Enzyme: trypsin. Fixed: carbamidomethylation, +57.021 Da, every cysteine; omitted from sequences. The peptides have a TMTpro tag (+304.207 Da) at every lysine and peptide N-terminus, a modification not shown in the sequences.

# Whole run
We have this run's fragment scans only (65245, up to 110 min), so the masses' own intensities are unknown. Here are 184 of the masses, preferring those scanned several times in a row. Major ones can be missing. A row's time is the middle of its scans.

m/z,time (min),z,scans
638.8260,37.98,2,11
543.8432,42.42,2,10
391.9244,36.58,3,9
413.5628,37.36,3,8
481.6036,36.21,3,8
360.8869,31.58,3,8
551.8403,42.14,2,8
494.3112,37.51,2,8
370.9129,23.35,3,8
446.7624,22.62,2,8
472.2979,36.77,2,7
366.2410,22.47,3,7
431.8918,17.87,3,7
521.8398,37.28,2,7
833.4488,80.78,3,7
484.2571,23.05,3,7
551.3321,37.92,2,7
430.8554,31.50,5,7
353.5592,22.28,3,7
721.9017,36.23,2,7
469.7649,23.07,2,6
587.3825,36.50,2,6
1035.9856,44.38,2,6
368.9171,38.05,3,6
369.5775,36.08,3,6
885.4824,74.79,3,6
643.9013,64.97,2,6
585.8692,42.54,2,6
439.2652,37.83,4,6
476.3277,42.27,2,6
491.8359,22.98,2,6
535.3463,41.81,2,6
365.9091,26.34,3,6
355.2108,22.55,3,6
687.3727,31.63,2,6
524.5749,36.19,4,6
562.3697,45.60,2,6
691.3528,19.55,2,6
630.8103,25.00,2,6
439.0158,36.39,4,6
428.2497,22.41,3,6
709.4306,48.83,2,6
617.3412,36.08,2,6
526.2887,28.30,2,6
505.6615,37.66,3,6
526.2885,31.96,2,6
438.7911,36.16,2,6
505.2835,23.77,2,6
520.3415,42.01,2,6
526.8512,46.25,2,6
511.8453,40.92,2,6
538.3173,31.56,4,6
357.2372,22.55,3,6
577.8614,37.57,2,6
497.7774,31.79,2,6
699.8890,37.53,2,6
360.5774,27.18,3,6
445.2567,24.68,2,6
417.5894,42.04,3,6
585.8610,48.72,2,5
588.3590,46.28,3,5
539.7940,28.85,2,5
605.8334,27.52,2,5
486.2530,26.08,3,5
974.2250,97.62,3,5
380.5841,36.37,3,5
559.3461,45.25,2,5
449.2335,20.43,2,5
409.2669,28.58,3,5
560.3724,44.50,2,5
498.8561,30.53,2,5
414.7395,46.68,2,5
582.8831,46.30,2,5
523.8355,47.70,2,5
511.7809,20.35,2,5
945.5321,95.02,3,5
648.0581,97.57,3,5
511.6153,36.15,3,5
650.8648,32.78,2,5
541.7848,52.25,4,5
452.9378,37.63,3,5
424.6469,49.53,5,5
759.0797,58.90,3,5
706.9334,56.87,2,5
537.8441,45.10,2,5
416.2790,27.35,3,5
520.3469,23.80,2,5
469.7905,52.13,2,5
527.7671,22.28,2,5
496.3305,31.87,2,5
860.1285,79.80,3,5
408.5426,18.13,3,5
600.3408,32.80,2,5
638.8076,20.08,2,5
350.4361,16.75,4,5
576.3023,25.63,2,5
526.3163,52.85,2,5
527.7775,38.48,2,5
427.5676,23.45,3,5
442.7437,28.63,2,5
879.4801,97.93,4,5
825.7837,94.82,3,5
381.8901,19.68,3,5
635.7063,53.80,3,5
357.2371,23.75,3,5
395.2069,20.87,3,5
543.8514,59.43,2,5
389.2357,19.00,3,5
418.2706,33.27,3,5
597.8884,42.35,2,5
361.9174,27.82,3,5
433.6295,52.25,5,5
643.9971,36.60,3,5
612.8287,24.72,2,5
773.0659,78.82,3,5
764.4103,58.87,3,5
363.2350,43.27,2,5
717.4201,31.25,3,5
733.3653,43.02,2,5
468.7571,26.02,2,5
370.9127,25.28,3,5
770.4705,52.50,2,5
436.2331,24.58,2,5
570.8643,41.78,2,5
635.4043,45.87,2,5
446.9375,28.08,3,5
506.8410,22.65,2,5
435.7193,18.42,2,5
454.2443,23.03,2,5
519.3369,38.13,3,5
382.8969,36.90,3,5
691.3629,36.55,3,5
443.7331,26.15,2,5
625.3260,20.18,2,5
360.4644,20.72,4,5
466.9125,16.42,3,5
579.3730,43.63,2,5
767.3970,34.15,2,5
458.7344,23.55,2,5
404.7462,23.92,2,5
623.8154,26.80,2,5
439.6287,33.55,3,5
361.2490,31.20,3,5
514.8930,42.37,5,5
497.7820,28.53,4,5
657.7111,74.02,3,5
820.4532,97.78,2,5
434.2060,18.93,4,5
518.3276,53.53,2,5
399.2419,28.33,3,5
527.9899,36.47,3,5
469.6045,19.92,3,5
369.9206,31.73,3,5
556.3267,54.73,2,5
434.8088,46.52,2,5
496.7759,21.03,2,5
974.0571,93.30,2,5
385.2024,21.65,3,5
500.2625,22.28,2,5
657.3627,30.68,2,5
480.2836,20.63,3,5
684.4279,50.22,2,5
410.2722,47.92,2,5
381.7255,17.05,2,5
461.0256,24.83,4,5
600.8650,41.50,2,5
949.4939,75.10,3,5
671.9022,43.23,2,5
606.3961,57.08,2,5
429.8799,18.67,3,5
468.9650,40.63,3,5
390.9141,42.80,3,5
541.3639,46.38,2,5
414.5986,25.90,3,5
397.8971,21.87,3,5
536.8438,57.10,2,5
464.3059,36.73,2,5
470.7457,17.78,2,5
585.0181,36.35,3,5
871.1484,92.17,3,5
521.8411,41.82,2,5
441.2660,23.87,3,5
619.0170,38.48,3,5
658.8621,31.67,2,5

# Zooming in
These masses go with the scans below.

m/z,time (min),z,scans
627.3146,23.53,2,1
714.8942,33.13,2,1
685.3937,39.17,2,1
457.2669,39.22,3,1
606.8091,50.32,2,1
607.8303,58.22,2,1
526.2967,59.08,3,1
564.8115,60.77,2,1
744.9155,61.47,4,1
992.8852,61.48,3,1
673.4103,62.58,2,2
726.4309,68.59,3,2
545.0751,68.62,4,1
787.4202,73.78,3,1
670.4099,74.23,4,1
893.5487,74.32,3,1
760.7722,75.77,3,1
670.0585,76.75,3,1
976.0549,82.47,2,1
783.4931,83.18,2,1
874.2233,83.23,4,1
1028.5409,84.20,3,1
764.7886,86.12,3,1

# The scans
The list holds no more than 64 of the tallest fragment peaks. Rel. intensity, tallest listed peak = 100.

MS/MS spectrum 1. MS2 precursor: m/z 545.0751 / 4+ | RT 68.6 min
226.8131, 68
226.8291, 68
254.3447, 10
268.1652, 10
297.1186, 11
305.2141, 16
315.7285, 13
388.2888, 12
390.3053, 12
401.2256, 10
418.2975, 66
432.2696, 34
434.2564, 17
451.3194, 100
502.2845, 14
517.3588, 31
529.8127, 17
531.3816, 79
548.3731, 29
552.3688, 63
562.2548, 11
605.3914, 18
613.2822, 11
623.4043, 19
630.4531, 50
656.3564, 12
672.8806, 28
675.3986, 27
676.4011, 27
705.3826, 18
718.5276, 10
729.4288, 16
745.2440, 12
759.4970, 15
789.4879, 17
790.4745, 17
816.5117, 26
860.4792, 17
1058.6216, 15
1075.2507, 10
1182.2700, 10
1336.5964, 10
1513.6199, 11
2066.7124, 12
What it could be:
1) IIVEGANGPITNAATK | 99%
Peak labels:
y1: 451.3194
b2: 531.3816
b1: 418.2975
y2: 552.3688
b3: 630.4531
y11-17^2+: 672.8806
b5: 816.5117
y3: 623.4043
y3-18: 605.3914
y5-18: 790.4745
cleaved tag: 305.2141
b4: 759.4970
b8: 1058.6216
a1: 390.3053
internal GPI: 268.1652

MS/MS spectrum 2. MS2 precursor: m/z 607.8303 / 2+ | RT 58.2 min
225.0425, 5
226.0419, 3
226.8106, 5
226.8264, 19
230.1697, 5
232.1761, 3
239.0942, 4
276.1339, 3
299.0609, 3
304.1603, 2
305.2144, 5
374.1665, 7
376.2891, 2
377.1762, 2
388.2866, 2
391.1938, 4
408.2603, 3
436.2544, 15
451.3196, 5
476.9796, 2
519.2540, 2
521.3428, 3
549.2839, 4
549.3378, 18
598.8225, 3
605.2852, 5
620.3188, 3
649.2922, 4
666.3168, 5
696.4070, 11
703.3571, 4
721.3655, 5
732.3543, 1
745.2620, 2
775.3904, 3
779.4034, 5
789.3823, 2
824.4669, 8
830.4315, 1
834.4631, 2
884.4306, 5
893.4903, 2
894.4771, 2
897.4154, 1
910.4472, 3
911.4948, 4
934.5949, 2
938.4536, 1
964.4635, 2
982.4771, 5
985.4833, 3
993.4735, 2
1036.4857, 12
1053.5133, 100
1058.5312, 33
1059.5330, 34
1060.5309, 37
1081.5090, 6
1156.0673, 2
What it could be:
1) MIFQSER | 99%
Peak labels:
b2: 549.3378
b1: 436.2544
b3: 696.4070
b4: 824.4669
y3-17: 374.1665
cleaved tag: 305.2144
y6: 779.4034
y5: 666.3168
y3: 391.1938
b5: 911.4948
y5-17: 649.2922
prec-18^2+: 598.8225
a1: 408.2603
a2: 521.3428
y4: 519.2540
b5-18: 893.4903
y2: 304.1603
b5-17: 894.4771
Probable second peptide in the scan: EDATYYAVVESDR (3+, m/z 607.97): y3 377.1762, b2 549.2839, y5 605.2852, b3 620.3188, b4 721.3655, y7 775.3904, b5 884.4306, y8 938.4536

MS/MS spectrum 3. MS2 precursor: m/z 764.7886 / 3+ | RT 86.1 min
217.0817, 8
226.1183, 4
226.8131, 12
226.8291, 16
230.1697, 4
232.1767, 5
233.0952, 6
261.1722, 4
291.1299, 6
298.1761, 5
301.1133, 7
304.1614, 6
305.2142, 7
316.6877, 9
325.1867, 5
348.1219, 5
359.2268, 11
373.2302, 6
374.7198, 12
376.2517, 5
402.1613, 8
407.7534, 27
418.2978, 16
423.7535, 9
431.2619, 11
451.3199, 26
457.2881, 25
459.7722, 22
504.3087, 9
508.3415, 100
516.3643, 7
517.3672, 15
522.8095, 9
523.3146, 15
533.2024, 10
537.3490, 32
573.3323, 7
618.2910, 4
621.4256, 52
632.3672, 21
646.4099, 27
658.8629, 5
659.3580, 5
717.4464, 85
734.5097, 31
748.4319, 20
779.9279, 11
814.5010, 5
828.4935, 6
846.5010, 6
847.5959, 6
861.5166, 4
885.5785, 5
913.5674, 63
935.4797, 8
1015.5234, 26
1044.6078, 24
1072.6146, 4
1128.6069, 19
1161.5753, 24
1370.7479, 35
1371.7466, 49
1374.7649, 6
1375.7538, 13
What it could be:
1) IVEAPVMTDGQLLIGK | 99%
Peak labels:
y2: 508.3415
b4: 717.4464
b6: 913.5674
y3: 621.4256
y4: 734.5097
b3: 646.4099
y1: 451.3199
b7: 1044.6078
b1: 418.2978
b2: 517.3672
internal TDGQ: 402.1613
internal TD: 217.0817
cleaved tag: 305.2142
internal DGQ: 301.1133
y5: 847.5959
internal MT: 233.0952
b5: 814.5010
a6: 885.5785
internal MTD: 348.1219
Probable second peptide in the scan: AQQLTLTAPEMTALVGGMR (3+, m/z 764.75): b2 504.3087, b3 632.3672, b5 846.5010, y9 935.4797, y11 1161.5753

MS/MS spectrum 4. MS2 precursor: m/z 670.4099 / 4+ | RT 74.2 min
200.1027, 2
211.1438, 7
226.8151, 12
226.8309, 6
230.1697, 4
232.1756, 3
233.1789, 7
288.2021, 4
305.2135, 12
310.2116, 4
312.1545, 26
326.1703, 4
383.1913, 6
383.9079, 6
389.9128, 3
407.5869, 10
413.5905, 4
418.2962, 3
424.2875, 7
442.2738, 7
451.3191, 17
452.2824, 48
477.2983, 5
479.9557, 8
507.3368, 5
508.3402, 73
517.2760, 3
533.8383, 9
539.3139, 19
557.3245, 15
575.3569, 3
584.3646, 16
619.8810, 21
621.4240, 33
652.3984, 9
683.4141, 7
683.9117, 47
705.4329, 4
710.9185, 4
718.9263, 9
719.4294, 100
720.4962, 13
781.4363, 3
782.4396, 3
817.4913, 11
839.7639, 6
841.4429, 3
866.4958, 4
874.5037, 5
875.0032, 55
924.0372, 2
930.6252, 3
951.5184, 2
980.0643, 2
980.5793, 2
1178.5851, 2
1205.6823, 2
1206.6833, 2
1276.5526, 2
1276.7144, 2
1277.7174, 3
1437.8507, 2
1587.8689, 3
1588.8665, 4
What it could be:
1) SKQ(+0.98)LTAQAPVDPIVLGK | 95%
Peak labels:
b8^2+: 719.4294
y2: 508.3402
b11^2+: 875.0032
b7^2+: 683.9117
y3: 621.4240
internal PVD: 312.1545
b6^2+: 619.8810
y1: 451.3191
b5^2+: 584.3646
y4: 720.4962
cleaved tag: 305.2135
b10^2+: 817.4913
b4^2+: 533.8383
internal PI: 211.1438
internal APVD: 383.1913
b3^2+: 477.2983
internal PIV: 310.2116
b11-17^2+: 866.4958
b8-17^2+: 710.9185
internal DPI: 326.1703
b5-18^2+: 575.3569
y6: 930.6252
b13^2+: 980.0643
b8: 1437.8507
internal AQ: 200.1027

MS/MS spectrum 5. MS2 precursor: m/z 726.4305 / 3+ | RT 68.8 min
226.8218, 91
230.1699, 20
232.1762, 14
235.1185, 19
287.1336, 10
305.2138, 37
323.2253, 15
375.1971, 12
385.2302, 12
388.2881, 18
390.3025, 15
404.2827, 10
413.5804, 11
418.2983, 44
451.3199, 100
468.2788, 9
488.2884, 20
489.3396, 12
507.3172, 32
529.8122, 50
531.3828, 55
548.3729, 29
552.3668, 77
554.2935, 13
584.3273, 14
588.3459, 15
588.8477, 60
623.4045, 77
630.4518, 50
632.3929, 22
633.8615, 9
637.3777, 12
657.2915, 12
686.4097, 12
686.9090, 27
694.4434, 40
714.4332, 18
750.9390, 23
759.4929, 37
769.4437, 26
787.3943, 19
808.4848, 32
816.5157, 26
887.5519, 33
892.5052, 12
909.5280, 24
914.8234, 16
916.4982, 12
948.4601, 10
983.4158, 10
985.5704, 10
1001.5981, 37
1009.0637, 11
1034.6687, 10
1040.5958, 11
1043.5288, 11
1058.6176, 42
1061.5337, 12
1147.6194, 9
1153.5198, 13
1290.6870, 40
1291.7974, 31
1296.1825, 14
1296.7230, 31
Same neutral mass as scan 1, at another charge and at about the same time. Recurring here: scan 1's b2, b3, b4, b5, b8, y1, y2 and y3.
What it could be:
1) IIVEGANGPITNAATK | 99%
Peak labels:
y1: 451.3199
y3: 623.4045
y2: 552.3668
y9^2+: 588.8477
b2: 531.3828
b3: 630.4518
b1: 418.2983
b8: 1058.6176
y4: 694.4434
cleaved tag: 305.2138
b7: 1001.5981
b4: 759.4929
b6: 887.5519
y5: 808.4848
b5: 816.5157
y6: 909.5280
a1: 390.3025
y6-17: 892.5052
internal TNA: 287.1336

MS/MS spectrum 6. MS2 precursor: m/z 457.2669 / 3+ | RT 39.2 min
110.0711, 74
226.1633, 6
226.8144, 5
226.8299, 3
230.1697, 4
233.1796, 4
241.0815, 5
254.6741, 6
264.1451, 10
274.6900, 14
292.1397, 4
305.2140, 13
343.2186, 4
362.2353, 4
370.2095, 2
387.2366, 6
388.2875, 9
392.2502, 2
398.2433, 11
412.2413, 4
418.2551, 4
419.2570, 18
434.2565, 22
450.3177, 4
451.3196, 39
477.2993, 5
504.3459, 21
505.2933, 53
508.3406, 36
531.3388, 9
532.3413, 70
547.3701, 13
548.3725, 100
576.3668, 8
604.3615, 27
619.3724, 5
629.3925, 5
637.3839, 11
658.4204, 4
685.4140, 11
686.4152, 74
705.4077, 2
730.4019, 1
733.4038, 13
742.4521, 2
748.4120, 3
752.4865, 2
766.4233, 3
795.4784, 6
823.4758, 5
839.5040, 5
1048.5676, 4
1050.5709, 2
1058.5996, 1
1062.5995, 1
What it could be:
1) EAVEEGK | 98%
Peak labels:
b2: 505.2933
y1: 451.3196
y2: 508.3406
b3: 604.3615
b1: 434.2565
cleaved tag: 305.2140
b4: 733.4038
y3: 637.3839
a3: 576.3668
y2^2+: 254.6741
y1^2+: 226.1633
a2: 477.2993
y3-18: 619.3724
y4: 766.4233
y4-18: 748.4120
a4: 705.4077
Probable second peptide in the scan: GGLPGHPK (3+, m/z 457.62): b2 419.2570, b3 532.3413, y2 548.3725, b4 629.3925, b5 686.4152, y4 742.4521, b6 823.4758, y5 839.5040

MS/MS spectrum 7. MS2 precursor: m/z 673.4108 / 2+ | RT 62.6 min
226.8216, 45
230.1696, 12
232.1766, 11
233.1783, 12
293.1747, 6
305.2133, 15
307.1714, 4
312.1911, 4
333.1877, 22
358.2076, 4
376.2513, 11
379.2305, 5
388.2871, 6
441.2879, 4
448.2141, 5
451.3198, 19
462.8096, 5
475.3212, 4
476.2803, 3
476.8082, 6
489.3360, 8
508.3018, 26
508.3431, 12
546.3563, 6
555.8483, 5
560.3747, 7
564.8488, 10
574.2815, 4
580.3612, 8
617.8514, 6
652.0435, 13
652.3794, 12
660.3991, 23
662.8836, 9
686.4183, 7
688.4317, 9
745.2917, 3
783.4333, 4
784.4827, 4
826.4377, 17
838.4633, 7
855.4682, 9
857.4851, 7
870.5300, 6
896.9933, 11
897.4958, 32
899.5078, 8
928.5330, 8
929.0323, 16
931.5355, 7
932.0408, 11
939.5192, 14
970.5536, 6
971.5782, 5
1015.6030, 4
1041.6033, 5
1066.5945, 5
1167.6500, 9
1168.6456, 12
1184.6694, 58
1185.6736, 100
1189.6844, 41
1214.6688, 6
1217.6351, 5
What it could be:
1) GLANPLTVTR | 90%
Peak labels:
b4: 660.3991
cleaved tag: 305.2133
y6: 686.4183
b6: 870.5300
b3: 546.3563
b7: 971.5782
b2: 475.3212
y7-17: 783.4333
y3-17: 358.2076
y4: 476.2803

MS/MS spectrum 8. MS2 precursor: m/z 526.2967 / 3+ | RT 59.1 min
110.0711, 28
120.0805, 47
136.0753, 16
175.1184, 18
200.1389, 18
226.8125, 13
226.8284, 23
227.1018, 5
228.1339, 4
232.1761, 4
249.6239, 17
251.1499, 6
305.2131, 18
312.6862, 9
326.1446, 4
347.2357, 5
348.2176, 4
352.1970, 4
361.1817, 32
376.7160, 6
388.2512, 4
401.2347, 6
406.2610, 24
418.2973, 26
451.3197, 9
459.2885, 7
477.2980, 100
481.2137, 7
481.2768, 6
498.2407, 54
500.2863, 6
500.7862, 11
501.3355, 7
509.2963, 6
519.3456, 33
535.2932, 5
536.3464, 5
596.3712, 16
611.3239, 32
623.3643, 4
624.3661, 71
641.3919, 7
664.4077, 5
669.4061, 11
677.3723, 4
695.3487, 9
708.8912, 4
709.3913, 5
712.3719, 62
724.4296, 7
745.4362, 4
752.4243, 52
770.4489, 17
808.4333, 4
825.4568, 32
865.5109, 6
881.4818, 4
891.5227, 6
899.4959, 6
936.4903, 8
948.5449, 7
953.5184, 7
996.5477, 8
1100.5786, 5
What it could be:
1) TAFQLTLHGER | 99%
Peak labels:
b2: 477.2980
b3: 624.3661
y6: 712.3719
y4: 498.2407
b4: 752.4243
imm(F): 120.0805
y3: 361.1817
y7: 825.4568
y5: 611.3239
imm(H): 110.0711
b1: 406.2610
y1: 175.1184
cleaved tag: 305.2131
y4^2+: 249.6239
a3: 596.3712
y6-17: 695.3487
y8-17: 936.4903
y8: 953.5184
y4-17: 481.2137
b6-18: 948.5449
a4: 724.4296
b2-18: 459.2885
internal LH: 251.1499
b5: 865.5109
y9: 1100.5786
internal TLH: 352.1970
y7-17: 808.4333

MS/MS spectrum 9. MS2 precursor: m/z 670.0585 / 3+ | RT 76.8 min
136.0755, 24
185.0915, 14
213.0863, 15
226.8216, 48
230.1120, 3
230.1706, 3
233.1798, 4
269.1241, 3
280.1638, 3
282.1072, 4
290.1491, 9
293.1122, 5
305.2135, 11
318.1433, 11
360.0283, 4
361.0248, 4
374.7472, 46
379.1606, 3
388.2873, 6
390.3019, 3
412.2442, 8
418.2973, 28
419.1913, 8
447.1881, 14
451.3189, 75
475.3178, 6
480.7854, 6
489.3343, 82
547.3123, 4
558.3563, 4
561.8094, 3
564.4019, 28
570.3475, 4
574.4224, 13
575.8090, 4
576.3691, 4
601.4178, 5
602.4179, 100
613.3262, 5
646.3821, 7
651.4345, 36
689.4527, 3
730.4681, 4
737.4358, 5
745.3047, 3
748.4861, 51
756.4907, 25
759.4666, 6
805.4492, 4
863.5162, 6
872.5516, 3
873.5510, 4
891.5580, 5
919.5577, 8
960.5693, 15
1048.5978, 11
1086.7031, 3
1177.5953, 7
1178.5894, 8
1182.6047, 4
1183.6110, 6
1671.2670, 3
What it could be:
1) IAIPGYEPDPSIK | 99%
Peak labels:
b3: 602.4179
b2: 489.3343
y1: 451.3189
y4: 748.4861
y4^2+: 374.7472
y3: 651.4345
b1: 418.2973
y2: 564.4019
b5: 756.4907
imm(Y): 136.0755
y6: 960.5693
internal PD: 213.0863
internal PS: 185.0915
internal PGYE: 447.1881
a3: 574.4224
internal PGY: 318.1433
b7: 1048.5978
cleaved tag: 305.2135
b6: 919.5577
y5: 863.5162
y6^2+: 480.7854
a6: 891.5580
internal YE: 293.1122
a1: 390.3019

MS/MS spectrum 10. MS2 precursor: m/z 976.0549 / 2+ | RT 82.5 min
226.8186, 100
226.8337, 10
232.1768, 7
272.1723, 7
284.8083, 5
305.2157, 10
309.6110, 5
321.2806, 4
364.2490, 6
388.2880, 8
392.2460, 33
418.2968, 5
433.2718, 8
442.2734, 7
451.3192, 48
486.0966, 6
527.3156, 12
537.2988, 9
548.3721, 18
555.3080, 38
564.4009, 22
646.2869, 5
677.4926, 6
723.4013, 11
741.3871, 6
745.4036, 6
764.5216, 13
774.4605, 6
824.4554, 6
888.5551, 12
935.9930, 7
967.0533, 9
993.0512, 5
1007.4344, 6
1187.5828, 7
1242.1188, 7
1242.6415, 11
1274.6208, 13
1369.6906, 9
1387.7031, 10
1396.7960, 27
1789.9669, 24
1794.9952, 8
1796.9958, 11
What it could be:
1) SYPATSFESILK | 99%
Peak labels:
y1: 451.3192
b2: 555.3080
b1: 392.2460
y10: 1396.7960
y2: 564.4009
y4: 764.5216
b9: 1274.6208
a2: 527.3156
b4: 723.4013
cleaved tag: 305.2157
b10: 1387.7031
b2-18: 537.2988
prec-18^2+: 967.0533
b10-18: 1369.6906
b8: 1187.5828
a1: 364.2490
y3: 677.4926
b5: 824.4554

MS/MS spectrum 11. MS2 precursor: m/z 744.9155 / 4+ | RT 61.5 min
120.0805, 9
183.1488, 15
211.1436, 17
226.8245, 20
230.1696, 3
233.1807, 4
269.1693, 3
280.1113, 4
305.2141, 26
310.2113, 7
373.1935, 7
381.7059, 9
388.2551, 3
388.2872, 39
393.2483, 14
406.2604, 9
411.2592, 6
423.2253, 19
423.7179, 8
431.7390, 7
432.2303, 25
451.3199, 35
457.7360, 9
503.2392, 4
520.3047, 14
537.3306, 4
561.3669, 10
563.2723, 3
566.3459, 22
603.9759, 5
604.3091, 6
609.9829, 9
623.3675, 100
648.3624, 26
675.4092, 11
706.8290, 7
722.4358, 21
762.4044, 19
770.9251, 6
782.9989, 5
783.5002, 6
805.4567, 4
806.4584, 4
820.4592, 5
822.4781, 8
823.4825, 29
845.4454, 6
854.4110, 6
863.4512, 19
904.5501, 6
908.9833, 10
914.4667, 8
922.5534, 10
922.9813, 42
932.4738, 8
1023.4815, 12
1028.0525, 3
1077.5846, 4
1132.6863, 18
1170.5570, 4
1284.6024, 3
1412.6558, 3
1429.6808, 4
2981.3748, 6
What it could be:
1) TNQNTCFNQKPIVTVGDK | 99%
Peak labels:
y3: 623.3675
b10^2+: 922.9813
y1: 451.3199
y5: 823.4825
cleaved tag: 305.2141
b3: 648.3624
y2: 566.3459
y4: 722.4358
b5: 863.4512
b4: 762.4044
y8: 1132.6863
internal PI: 211.1436
internal PI-28: 183.1488
b2: 520.3047
b6: 1023.4815
internal NQK: 675.4092
y6: 922.5534
internal QK: 561.3669
imm(F): 120.0805
b1: 406.2604
b10-17^2+: 914.4667
internal FNQK: 822.4781
internal PIV: 310.2113
b5-18: 845.4454
y6-18: 904.5501
y9^2+ 13C: 783.5002
internal PIVT: 411.2592
y9^2+: 782.9989
y5-17: 806.4584
b13^2+: 1077.5846
b7: 1170.5570
b8: 1284.6024
b12^2+: 1028.0525
b9: 1412.6558

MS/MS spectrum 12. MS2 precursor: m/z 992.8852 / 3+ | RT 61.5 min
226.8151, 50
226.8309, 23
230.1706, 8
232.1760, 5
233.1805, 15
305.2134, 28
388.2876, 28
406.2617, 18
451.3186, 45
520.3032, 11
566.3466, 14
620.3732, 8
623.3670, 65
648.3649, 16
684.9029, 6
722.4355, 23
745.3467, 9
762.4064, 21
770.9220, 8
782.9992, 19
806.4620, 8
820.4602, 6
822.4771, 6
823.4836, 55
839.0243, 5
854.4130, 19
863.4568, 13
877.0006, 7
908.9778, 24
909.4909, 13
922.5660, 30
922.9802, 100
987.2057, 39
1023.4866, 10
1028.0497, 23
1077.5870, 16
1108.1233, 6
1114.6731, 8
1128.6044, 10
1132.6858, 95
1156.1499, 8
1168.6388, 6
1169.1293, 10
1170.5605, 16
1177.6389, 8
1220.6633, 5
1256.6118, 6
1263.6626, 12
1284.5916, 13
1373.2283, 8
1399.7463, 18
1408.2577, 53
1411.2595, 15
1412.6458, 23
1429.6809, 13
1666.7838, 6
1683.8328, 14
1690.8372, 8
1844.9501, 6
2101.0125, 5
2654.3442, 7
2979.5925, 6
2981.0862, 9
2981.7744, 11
The same neutral mass as scan 11, in a different charge state and at about the same time. The peaks in common include scan 11's y1, y2, y3, y4, y5, y6, y8 and y9^2+.
What it could be:
1) TNQNTCFNQKPIVTVGDK | 99%
Peak labels:
b10^2+: 922.9802
y8: 1132.6858
y3: 623.3670
y5: 823.4836
y1: 451.3186
prec-17^3+: 987.2057
y6: 922.5660
cleaved tag: 305.2134
y4: 722.4355
b12^2+: 1028.0497
b9: 1412.6458
b4: 762.4064
y9^2+: 782.9992
b1: 406.2617
b7: 1170.5605
b13^2+: 1077.5870
b3: 648.3649
y2: 566.3466
b8: 1284.5916
b5: 863.4568
b17^2+: 1263.6626
b2: 520.3032
b6: 1023.4866
b15-17^2+: 1169.1293
b15^2+: 1177.6389
y8-18: 1114.6731
y5-17: 806.4620
a3: 620.3732
y15-18^2+: 1156.1499
b10: 1844.9501
b15-18^2+: 1168.6388
internal FNQK: 822.4771
y14^2+: 1108.1233
y16-17^2+: 1220.6633

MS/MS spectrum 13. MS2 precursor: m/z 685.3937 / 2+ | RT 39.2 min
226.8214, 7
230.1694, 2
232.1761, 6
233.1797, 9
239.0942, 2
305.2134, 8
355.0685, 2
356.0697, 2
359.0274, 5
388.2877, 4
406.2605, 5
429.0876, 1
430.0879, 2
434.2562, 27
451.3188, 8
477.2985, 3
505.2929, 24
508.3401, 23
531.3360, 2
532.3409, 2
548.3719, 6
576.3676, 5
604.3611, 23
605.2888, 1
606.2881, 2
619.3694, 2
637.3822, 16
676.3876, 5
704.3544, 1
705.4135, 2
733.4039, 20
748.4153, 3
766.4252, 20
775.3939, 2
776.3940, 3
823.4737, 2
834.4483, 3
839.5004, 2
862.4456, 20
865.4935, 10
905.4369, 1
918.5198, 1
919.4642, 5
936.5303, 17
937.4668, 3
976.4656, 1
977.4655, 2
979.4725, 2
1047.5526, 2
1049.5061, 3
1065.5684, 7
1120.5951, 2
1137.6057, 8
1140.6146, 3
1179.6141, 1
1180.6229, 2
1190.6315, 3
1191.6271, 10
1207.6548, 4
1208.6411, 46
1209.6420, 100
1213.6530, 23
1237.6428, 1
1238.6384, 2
Same neutral mass as scan 6, at another charge and at about the same time. The peaks in common include scan 6's b1, b2, b3, b4, y1, y2, y3 and y4.
What it could be:
1) EAVEEGK | 99%
Peak labels:
b1: 434.2562
b2: 505.2929
b3: 604.3611
y2: 508.3401
y4: 766.4252
b5: 862.4456
b4: 733.4039
y6: 936.5303
y3: 637.3822
y5: 865.4935
cleaved tag: 305.2134
y1: 451.3188
prec-18^2+: 676.3876
a1: 406.2605
a3: 576.3676
b6: 919.4642
y4-18: 748.4153
a2: 477.2985
a5: 834.4483
a4: 705.4135
y3-18: 619.3694
y6-18: 918.5198

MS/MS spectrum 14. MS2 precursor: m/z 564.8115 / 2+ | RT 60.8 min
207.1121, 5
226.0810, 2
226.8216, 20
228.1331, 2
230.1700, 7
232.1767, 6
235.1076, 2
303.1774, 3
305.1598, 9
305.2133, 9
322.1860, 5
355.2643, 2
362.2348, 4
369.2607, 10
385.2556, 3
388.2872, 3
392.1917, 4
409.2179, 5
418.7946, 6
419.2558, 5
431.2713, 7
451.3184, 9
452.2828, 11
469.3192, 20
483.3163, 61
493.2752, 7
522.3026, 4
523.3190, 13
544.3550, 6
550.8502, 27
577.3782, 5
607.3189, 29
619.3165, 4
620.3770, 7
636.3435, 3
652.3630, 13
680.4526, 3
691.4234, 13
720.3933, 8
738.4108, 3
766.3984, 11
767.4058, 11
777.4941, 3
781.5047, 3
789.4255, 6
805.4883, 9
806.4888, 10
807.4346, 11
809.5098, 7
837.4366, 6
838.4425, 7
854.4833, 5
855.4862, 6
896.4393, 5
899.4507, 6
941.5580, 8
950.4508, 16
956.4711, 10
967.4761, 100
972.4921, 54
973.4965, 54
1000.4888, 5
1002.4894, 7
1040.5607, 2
What it could be:
1) GMNLSFR | 90%
Peak labels:
b3: 607.3189
b5: 807.4346
cleaved tag: 305.2133
y2-17: 305.1598
b2: 493.2752
b5-18: 789.4255
y2: 322.1860
y3: 409.2179
y5-17: 619.3165
y4: 522.3026
y3-17: 392.1917
b1: 362.2348
y5: 636.3435

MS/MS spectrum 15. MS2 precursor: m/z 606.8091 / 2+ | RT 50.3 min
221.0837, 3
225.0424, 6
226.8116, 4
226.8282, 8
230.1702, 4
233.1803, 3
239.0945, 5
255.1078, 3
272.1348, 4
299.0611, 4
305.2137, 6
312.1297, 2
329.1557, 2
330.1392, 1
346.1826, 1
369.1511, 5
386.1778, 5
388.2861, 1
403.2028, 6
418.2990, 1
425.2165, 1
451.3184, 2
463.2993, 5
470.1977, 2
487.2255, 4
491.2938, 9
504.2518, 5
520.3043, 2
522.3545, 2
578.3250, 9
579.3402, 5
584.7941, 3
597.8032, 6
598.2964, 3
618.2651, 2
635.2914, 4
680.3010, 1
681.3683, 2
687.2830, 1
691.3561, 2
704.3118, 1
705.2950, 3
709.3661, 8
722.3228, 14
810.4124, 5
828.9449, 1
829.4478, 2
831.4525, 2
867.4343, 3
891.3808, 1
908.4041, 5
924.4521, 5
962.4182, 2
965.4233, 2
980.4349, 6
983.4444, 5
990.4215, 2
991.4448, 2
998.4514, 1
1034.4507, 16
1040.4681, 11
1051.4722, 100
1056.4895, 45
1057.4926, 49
What it could be:
1) WSMTGGNR | 99%
Peak labels:
y7: 722.3228
b2: 578.3250
b1: 491.2938
b3: 709.3661
cleaved tag: 305.2137
prec-18^2+: 597.8032
y4: 403.2028
a1: 463.2993
b4: 810.4124
b6: 924.4521
y5: 504.2518
y4-17: 386.1778
y2-17: 272.1348
y6: 635.2914
y5-17: 487.2255
y7-17: 705.2950
prec-17^2+: 598.2964
b5: 867.4343
a3: 681.3683
y6-17: 618.2651
y3-17: 329.1557
b3-18: 691.3561
internal TGGN: 330.1392
y3: 346.1826
y7-18: 704.3118

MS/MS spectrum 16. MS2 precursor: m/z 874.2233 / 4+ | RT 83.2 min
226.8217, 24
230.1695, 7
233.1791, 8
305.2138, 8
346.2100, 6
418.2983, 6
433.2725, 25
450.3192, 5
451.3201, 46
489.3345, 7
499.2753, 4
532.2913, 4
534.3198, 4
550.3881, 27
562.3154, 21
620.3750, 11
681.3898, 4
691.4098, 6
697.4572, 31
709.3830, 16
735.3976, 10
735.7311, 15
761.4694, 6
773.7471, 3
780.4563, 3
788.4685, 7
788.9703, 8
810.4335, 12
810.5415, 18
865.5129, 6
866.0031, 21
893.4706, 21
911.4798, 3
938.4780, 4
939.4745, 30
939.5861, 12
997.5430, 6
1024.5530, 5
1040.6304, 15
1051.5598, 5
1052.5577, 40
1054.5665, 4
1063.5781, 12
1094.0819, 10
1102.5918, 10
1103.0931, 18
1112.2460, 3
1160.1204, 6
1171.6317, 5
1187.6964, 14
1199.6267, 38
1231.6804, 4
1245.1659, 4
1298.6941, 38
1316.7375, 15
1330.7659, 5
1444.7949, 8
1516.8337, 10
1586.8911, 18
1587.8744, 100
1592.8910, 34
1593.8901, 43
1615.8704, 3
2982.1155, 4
What it could be:
1) AIMASDLGLNPNSAGSDIRVPLPPLTEERR | 90%
Peak labels:
b6: 893.4706
y20^2+ 13C: 1103.0931
y20^3+ 13C: 735.7311
b8: 1063.5781
b3: 620.3750
y20^2+: 1102.5918
y20^3+: 735.3976
y20-17^2+: 1094.0819
y13^2+ 13C: 788.9703
cleaved tag: 305.2138
y13^2+: 788.4685
b2: 489.3345
b4: 691.4098
y8: 997.5430
y8^2+: 499.2753
Probable second peptide in the scan: QEFTELFVK (2+, m/z 875.01): y1 451.3201, y2 550.3881, b2 562.3154, y3 697.4572, b3 709.3830, b4 810.4335, y4 810.5415, b5 939.4745, y5 939.5861, y6 1040.6304, b6 1052.5577, y7 1187.6964, b7 1199.6267, b8 1298.6941, y8 1316.7375

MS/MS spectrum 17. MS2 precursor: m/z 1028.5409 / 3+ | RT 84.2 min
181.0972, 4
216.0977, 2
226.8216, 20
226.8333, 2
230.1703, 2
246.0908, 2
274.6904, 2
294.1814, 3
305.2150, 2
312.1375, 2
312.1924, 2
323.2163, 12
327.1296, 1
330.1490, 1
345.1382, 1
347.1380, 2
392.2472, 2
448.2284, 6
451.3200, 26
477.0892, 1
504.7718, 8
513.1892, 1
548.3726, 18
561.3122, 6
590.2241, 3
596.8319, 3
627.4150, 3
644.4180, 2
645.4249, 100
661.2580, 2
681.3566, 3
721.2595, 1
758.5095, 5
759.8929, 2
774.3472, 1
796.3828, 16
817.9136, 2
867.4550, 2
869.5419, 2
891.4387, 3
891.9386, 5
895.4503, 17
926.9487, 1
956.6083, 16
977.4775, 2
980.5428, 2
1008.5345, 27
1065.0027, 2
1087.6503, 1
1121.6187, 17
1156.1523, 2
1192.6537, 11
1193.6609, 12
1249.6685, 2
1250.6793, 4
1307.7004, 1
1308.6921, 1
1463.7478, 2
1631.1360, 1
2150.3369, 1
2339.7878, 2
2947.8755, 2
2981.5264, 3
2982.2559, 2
What it could be:
1) SGTMDVILAGGTENMSQMPTLPPK | 99%
Peak labels:
y3: 645.4249
b7: 1008.5345
y1: 451.3200
y2: 548.3726
b8: 1121.6187
b6: 895.4503
b5: 796.3828
y6: 956.6083
y3^2+: 323.2163
b9 13C: 1193.6609
b9: 1192.6537
y4: 758.5095
internal PTL-18: 294.1814
b4: 681.3566
y3-18: 627.4150
a7: 980.5428
y2^2+: 274.6904
internal MSQ: 347.1380
cleaved tag: 305.2150
b1: 392.2472
internal PTL: 312.1924
a6: 867.4550
b10: 1249.6685
internal MPT-18: 312.1375
internal NM: 246.0908
internal SQ: 216.0977
internal TEN-18: 327.1296
y7: 1087.6503
internal TEN: 345.1382
internal MPT: 330.1490

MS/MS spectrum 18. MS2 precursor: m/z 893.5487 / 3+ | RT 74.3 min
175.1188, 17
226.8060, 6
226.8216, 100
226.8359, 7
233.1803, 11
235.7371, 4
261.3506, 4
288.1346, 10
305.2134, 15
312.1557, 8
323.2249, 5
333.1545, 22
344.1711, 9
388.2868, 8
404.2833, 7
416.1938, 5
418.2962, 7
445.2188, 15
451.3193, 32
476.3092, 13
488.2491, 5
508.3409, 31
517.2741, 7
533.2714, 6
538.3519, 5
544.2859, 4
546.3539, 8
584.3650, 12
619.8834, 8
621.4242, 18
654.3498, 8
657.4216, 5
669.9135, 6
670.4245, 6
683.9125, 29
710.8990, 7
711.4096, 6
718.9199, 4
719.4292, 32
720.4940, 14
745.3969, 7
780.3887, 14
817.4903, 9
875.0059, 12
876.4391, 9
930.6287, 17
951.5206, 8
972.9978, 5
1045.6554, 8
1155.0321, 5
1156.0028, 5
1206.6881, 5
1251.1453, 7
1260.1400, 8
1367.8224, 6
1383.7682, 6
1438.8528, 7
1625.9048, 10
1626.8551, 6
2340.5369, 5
Same neutral mass as scan 4, at another charge and at about the same time. The peaks in common include that scan's b8^2+, b10^2+, b11^2+, y1, y2, y3, y4 and y6.
What it could be:
1) SKQ(+0.98)LTAQAPVDPIVLGK | 95%
Peak labels:
b8^2+: 719.4292
y1: 451.3193
y2: 508.3409
b7^2+: 683.9125
y3: 621.4242
y6: 930.6287
cleaved tag: 305.2134
y4: 720.4940
b5^2+: 584.3650
b11^2+: 875.0059
b10^2+: 817.4903
y7: 1045.6554
b6^2+: 619.8834
internal PVD: 312.1557

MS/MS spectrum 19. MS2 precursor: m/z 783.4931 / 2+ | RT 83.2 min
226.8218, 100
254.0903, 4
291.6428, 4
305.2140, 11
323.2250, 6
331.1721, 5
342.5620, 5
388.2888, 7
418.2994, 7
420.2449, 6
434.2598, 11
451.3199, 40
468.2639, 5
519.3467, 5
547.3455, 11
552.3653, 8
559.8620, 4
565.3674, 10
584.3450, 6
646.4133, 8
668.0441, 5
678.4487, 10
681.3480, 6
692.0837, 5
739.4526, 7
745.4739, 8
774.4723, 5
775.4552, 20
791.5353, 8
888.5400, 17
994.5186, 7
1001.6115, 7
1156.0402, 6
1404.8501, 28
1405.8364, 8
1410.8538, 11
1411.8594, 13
What it could be:
1) ELVELLNK | 70%
2) ELVEILNK | 25%
Peak labels (first sequence):
y1: 451.3199
b4: 775.4552
b5: 888.5400
b1: 434.2598
cleaved tag: 305.2140
b2: 547.3455
y3: 678.4487
y2: 565.3674
b3: 646.4133
y4: 791.5353
a2: 519.3467

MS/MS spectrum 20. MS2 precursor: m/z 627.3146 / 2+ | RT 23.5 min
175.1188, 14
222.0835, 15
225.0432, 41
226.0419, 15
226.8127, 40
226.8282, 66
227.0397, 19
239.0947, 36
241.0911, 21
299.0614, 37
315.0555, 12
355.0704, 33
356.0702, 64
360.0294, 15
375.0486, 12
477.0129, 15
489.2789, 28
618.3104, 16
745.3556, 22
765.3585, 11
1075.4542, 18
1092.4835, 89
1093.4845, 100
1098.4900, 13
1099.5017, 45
What it could be:
1) NCGEGGTVR | 75%
Peak labels:
y5: 489.2789
y6: 618.3104
y1: 175.1188
b4: 765.3585

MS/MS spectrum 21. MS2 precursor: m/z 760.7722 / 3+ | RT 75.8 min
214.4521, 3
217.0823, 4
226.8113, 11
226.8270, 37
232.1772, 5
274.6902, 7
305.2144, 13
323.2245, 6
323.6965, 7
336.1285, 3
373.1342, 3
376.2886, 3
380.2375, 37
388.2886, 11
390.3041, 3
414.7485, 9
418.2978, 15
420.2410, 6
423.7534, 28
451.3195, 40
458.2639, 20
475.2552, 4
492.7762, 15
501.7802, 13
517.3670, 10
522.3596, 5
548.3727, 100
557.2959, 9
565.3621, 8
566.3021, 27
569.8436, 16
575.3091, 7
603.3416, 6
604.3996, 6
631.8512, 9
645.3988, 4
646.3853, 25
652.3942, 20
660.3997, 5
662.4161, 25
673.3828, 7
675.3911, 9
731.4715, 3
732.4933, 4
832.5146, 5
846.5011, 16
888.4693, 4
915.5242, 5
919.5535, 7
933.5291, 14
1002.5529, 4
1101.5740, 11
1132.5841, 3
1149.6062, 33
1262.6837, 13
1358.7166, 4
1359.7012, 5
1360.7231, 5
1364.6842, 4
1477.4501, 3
What it could be:
1) LNNLSSSELVSAVNPK | 99%
Peak labels:
y2: 548.3727
y1: 451.3195
b8: 1149.6062
b3: 646.3853
y3: 662.4161
b5: 846.5011
b1: 418.2978
b6: 933.5291
b9: 1262.6837
cleaved tag: 305.2144
y2^2+: 274.6902
y6: 919.5535
b6-18: 915.5242
y5: 832.5146
b7-18: 1002.5529
internal SE: 217.0823
b8-17: 1132.5841
a1: 390.3041

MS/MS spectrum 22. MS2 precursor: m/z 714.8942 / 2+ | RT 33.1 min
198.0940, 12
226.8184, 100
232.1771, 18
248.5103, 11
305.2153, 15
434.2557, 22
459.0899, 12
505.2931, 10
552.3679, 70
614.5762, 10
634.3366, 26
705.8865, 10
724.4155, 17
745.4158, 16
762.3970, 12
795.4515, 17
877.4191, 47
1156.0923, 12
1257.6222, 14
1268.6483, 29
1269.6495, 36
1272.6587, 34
What it could be:
1) EAEAGN(+0.98)TK | 99%
Peak labels:
y2: 552.3679
b6: 877.4191
b3: 634.3366
b1: 434.2557
y5: 795.4515
y4: 724.4155
cleaved tag: 305.2153
b5: 762.3970
b2: 505.2931
prec-18^2+: 705.8865

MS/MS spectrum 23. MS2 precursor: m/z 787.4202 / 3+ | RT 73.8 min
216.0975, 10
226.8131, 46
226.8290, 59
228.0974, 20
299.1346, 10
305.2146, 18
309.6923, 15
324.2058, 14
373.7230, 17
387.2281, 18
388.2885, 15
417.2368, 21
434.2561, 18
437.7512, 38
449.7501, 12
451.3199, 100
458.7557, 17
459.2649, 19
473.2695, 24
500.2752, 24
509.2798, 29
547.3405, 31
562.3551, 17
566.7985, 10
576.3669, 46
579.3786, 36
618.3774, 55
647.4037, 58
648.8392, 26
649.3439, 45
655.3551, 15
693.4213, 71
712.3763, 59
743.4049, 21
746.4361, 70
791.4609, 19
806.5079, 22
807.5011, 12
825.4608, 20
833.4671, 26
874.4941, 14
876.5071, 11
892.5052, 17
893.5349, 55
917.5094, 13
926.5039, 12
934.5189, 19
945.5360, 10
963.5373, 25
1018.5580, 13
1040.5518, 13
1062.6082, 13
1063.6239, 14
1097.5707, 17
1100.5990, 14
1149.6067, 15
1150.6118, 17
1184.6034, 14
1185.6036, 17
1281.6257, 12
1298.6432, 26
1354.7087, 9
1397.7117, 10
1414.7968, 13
What it could be:
1) GTIASGTAVNSGNTIGGLYFR | 99%
Peak labels:
y6: 712.3763
b4: 647.4037
b3: 576.3669
y12: 1298.6432
b8: 963.5373
y7: 825.4608
b6: 791.4609
cleaved tag: 305.2146
b7: 892.5052
y10: 1097.5707
y11 13C: 1185.6036
y5: 655.3551
b7-18: 874.4941
y11: 1184.6034
y9: 1040.5518
b9: 1062.6082
y12-17: 1281.6257
y8: 926.5039
b8-18: 945.5360
internal ASG: 216.0975
y13: 1397.7117
Probable second peptide in the scan: ELAQSTTNFGISLNQK (3+, m/z 787.11): y1 451.3199, b2 547.3405, y2 579.3786, b3 618.3774, y3 693.4213, b4 746.4361, y4 806.5079, b5 833.4671, y5 893.5349, b6 934.5189, b8 1149.6067

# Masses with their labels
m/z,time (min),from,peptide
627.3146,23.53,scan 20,NCGEGGTVR (uncertain)
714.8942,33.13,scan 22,EAEAGN(+0.98)TK
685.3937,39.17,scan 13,EAVEEGK
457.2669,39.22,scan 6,EAVEEGK
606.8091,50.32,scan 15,WSMTGGNR
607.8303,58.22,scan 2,MIFQSER
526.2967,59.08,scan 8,TAFQLTLHGER
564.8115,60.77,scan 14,GMNLSFR
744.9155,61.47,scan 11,TNQNTCFNQKPIVTVGDK
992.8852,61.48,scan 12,TNQNTCFNQKPIVTVGDK
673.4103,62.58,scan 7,GLANPLTVTR
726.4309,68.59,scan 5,IIVEGANGPITNAATK
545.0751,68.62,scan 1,IIVEGANGPITNAATK
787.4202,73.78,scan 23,GTIASGTAVNSGNTIGGLYFR
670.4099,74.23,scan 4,SKQ(+0.98)LTAQAPVDPIVLGK
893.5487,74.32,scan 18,SKQ(+0.98)LTAQAPVDPIVLGK
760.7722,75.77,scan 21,LNNLSSSELVSAVNPK
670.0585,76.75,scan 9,IAIPGYEPDPSIK
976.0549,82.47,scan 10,SYPATSFESILK
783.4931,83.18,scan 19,ELVELLNK (I or L uncertain)
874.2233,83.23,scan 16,AIMASDLGLNPNSAGSDIRVPLPPLTEERR
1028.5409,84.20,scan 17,SGTMDVILAGGTENMSQMPTLPPK
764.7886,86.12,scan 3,IVEAPVMTDGQLLIGK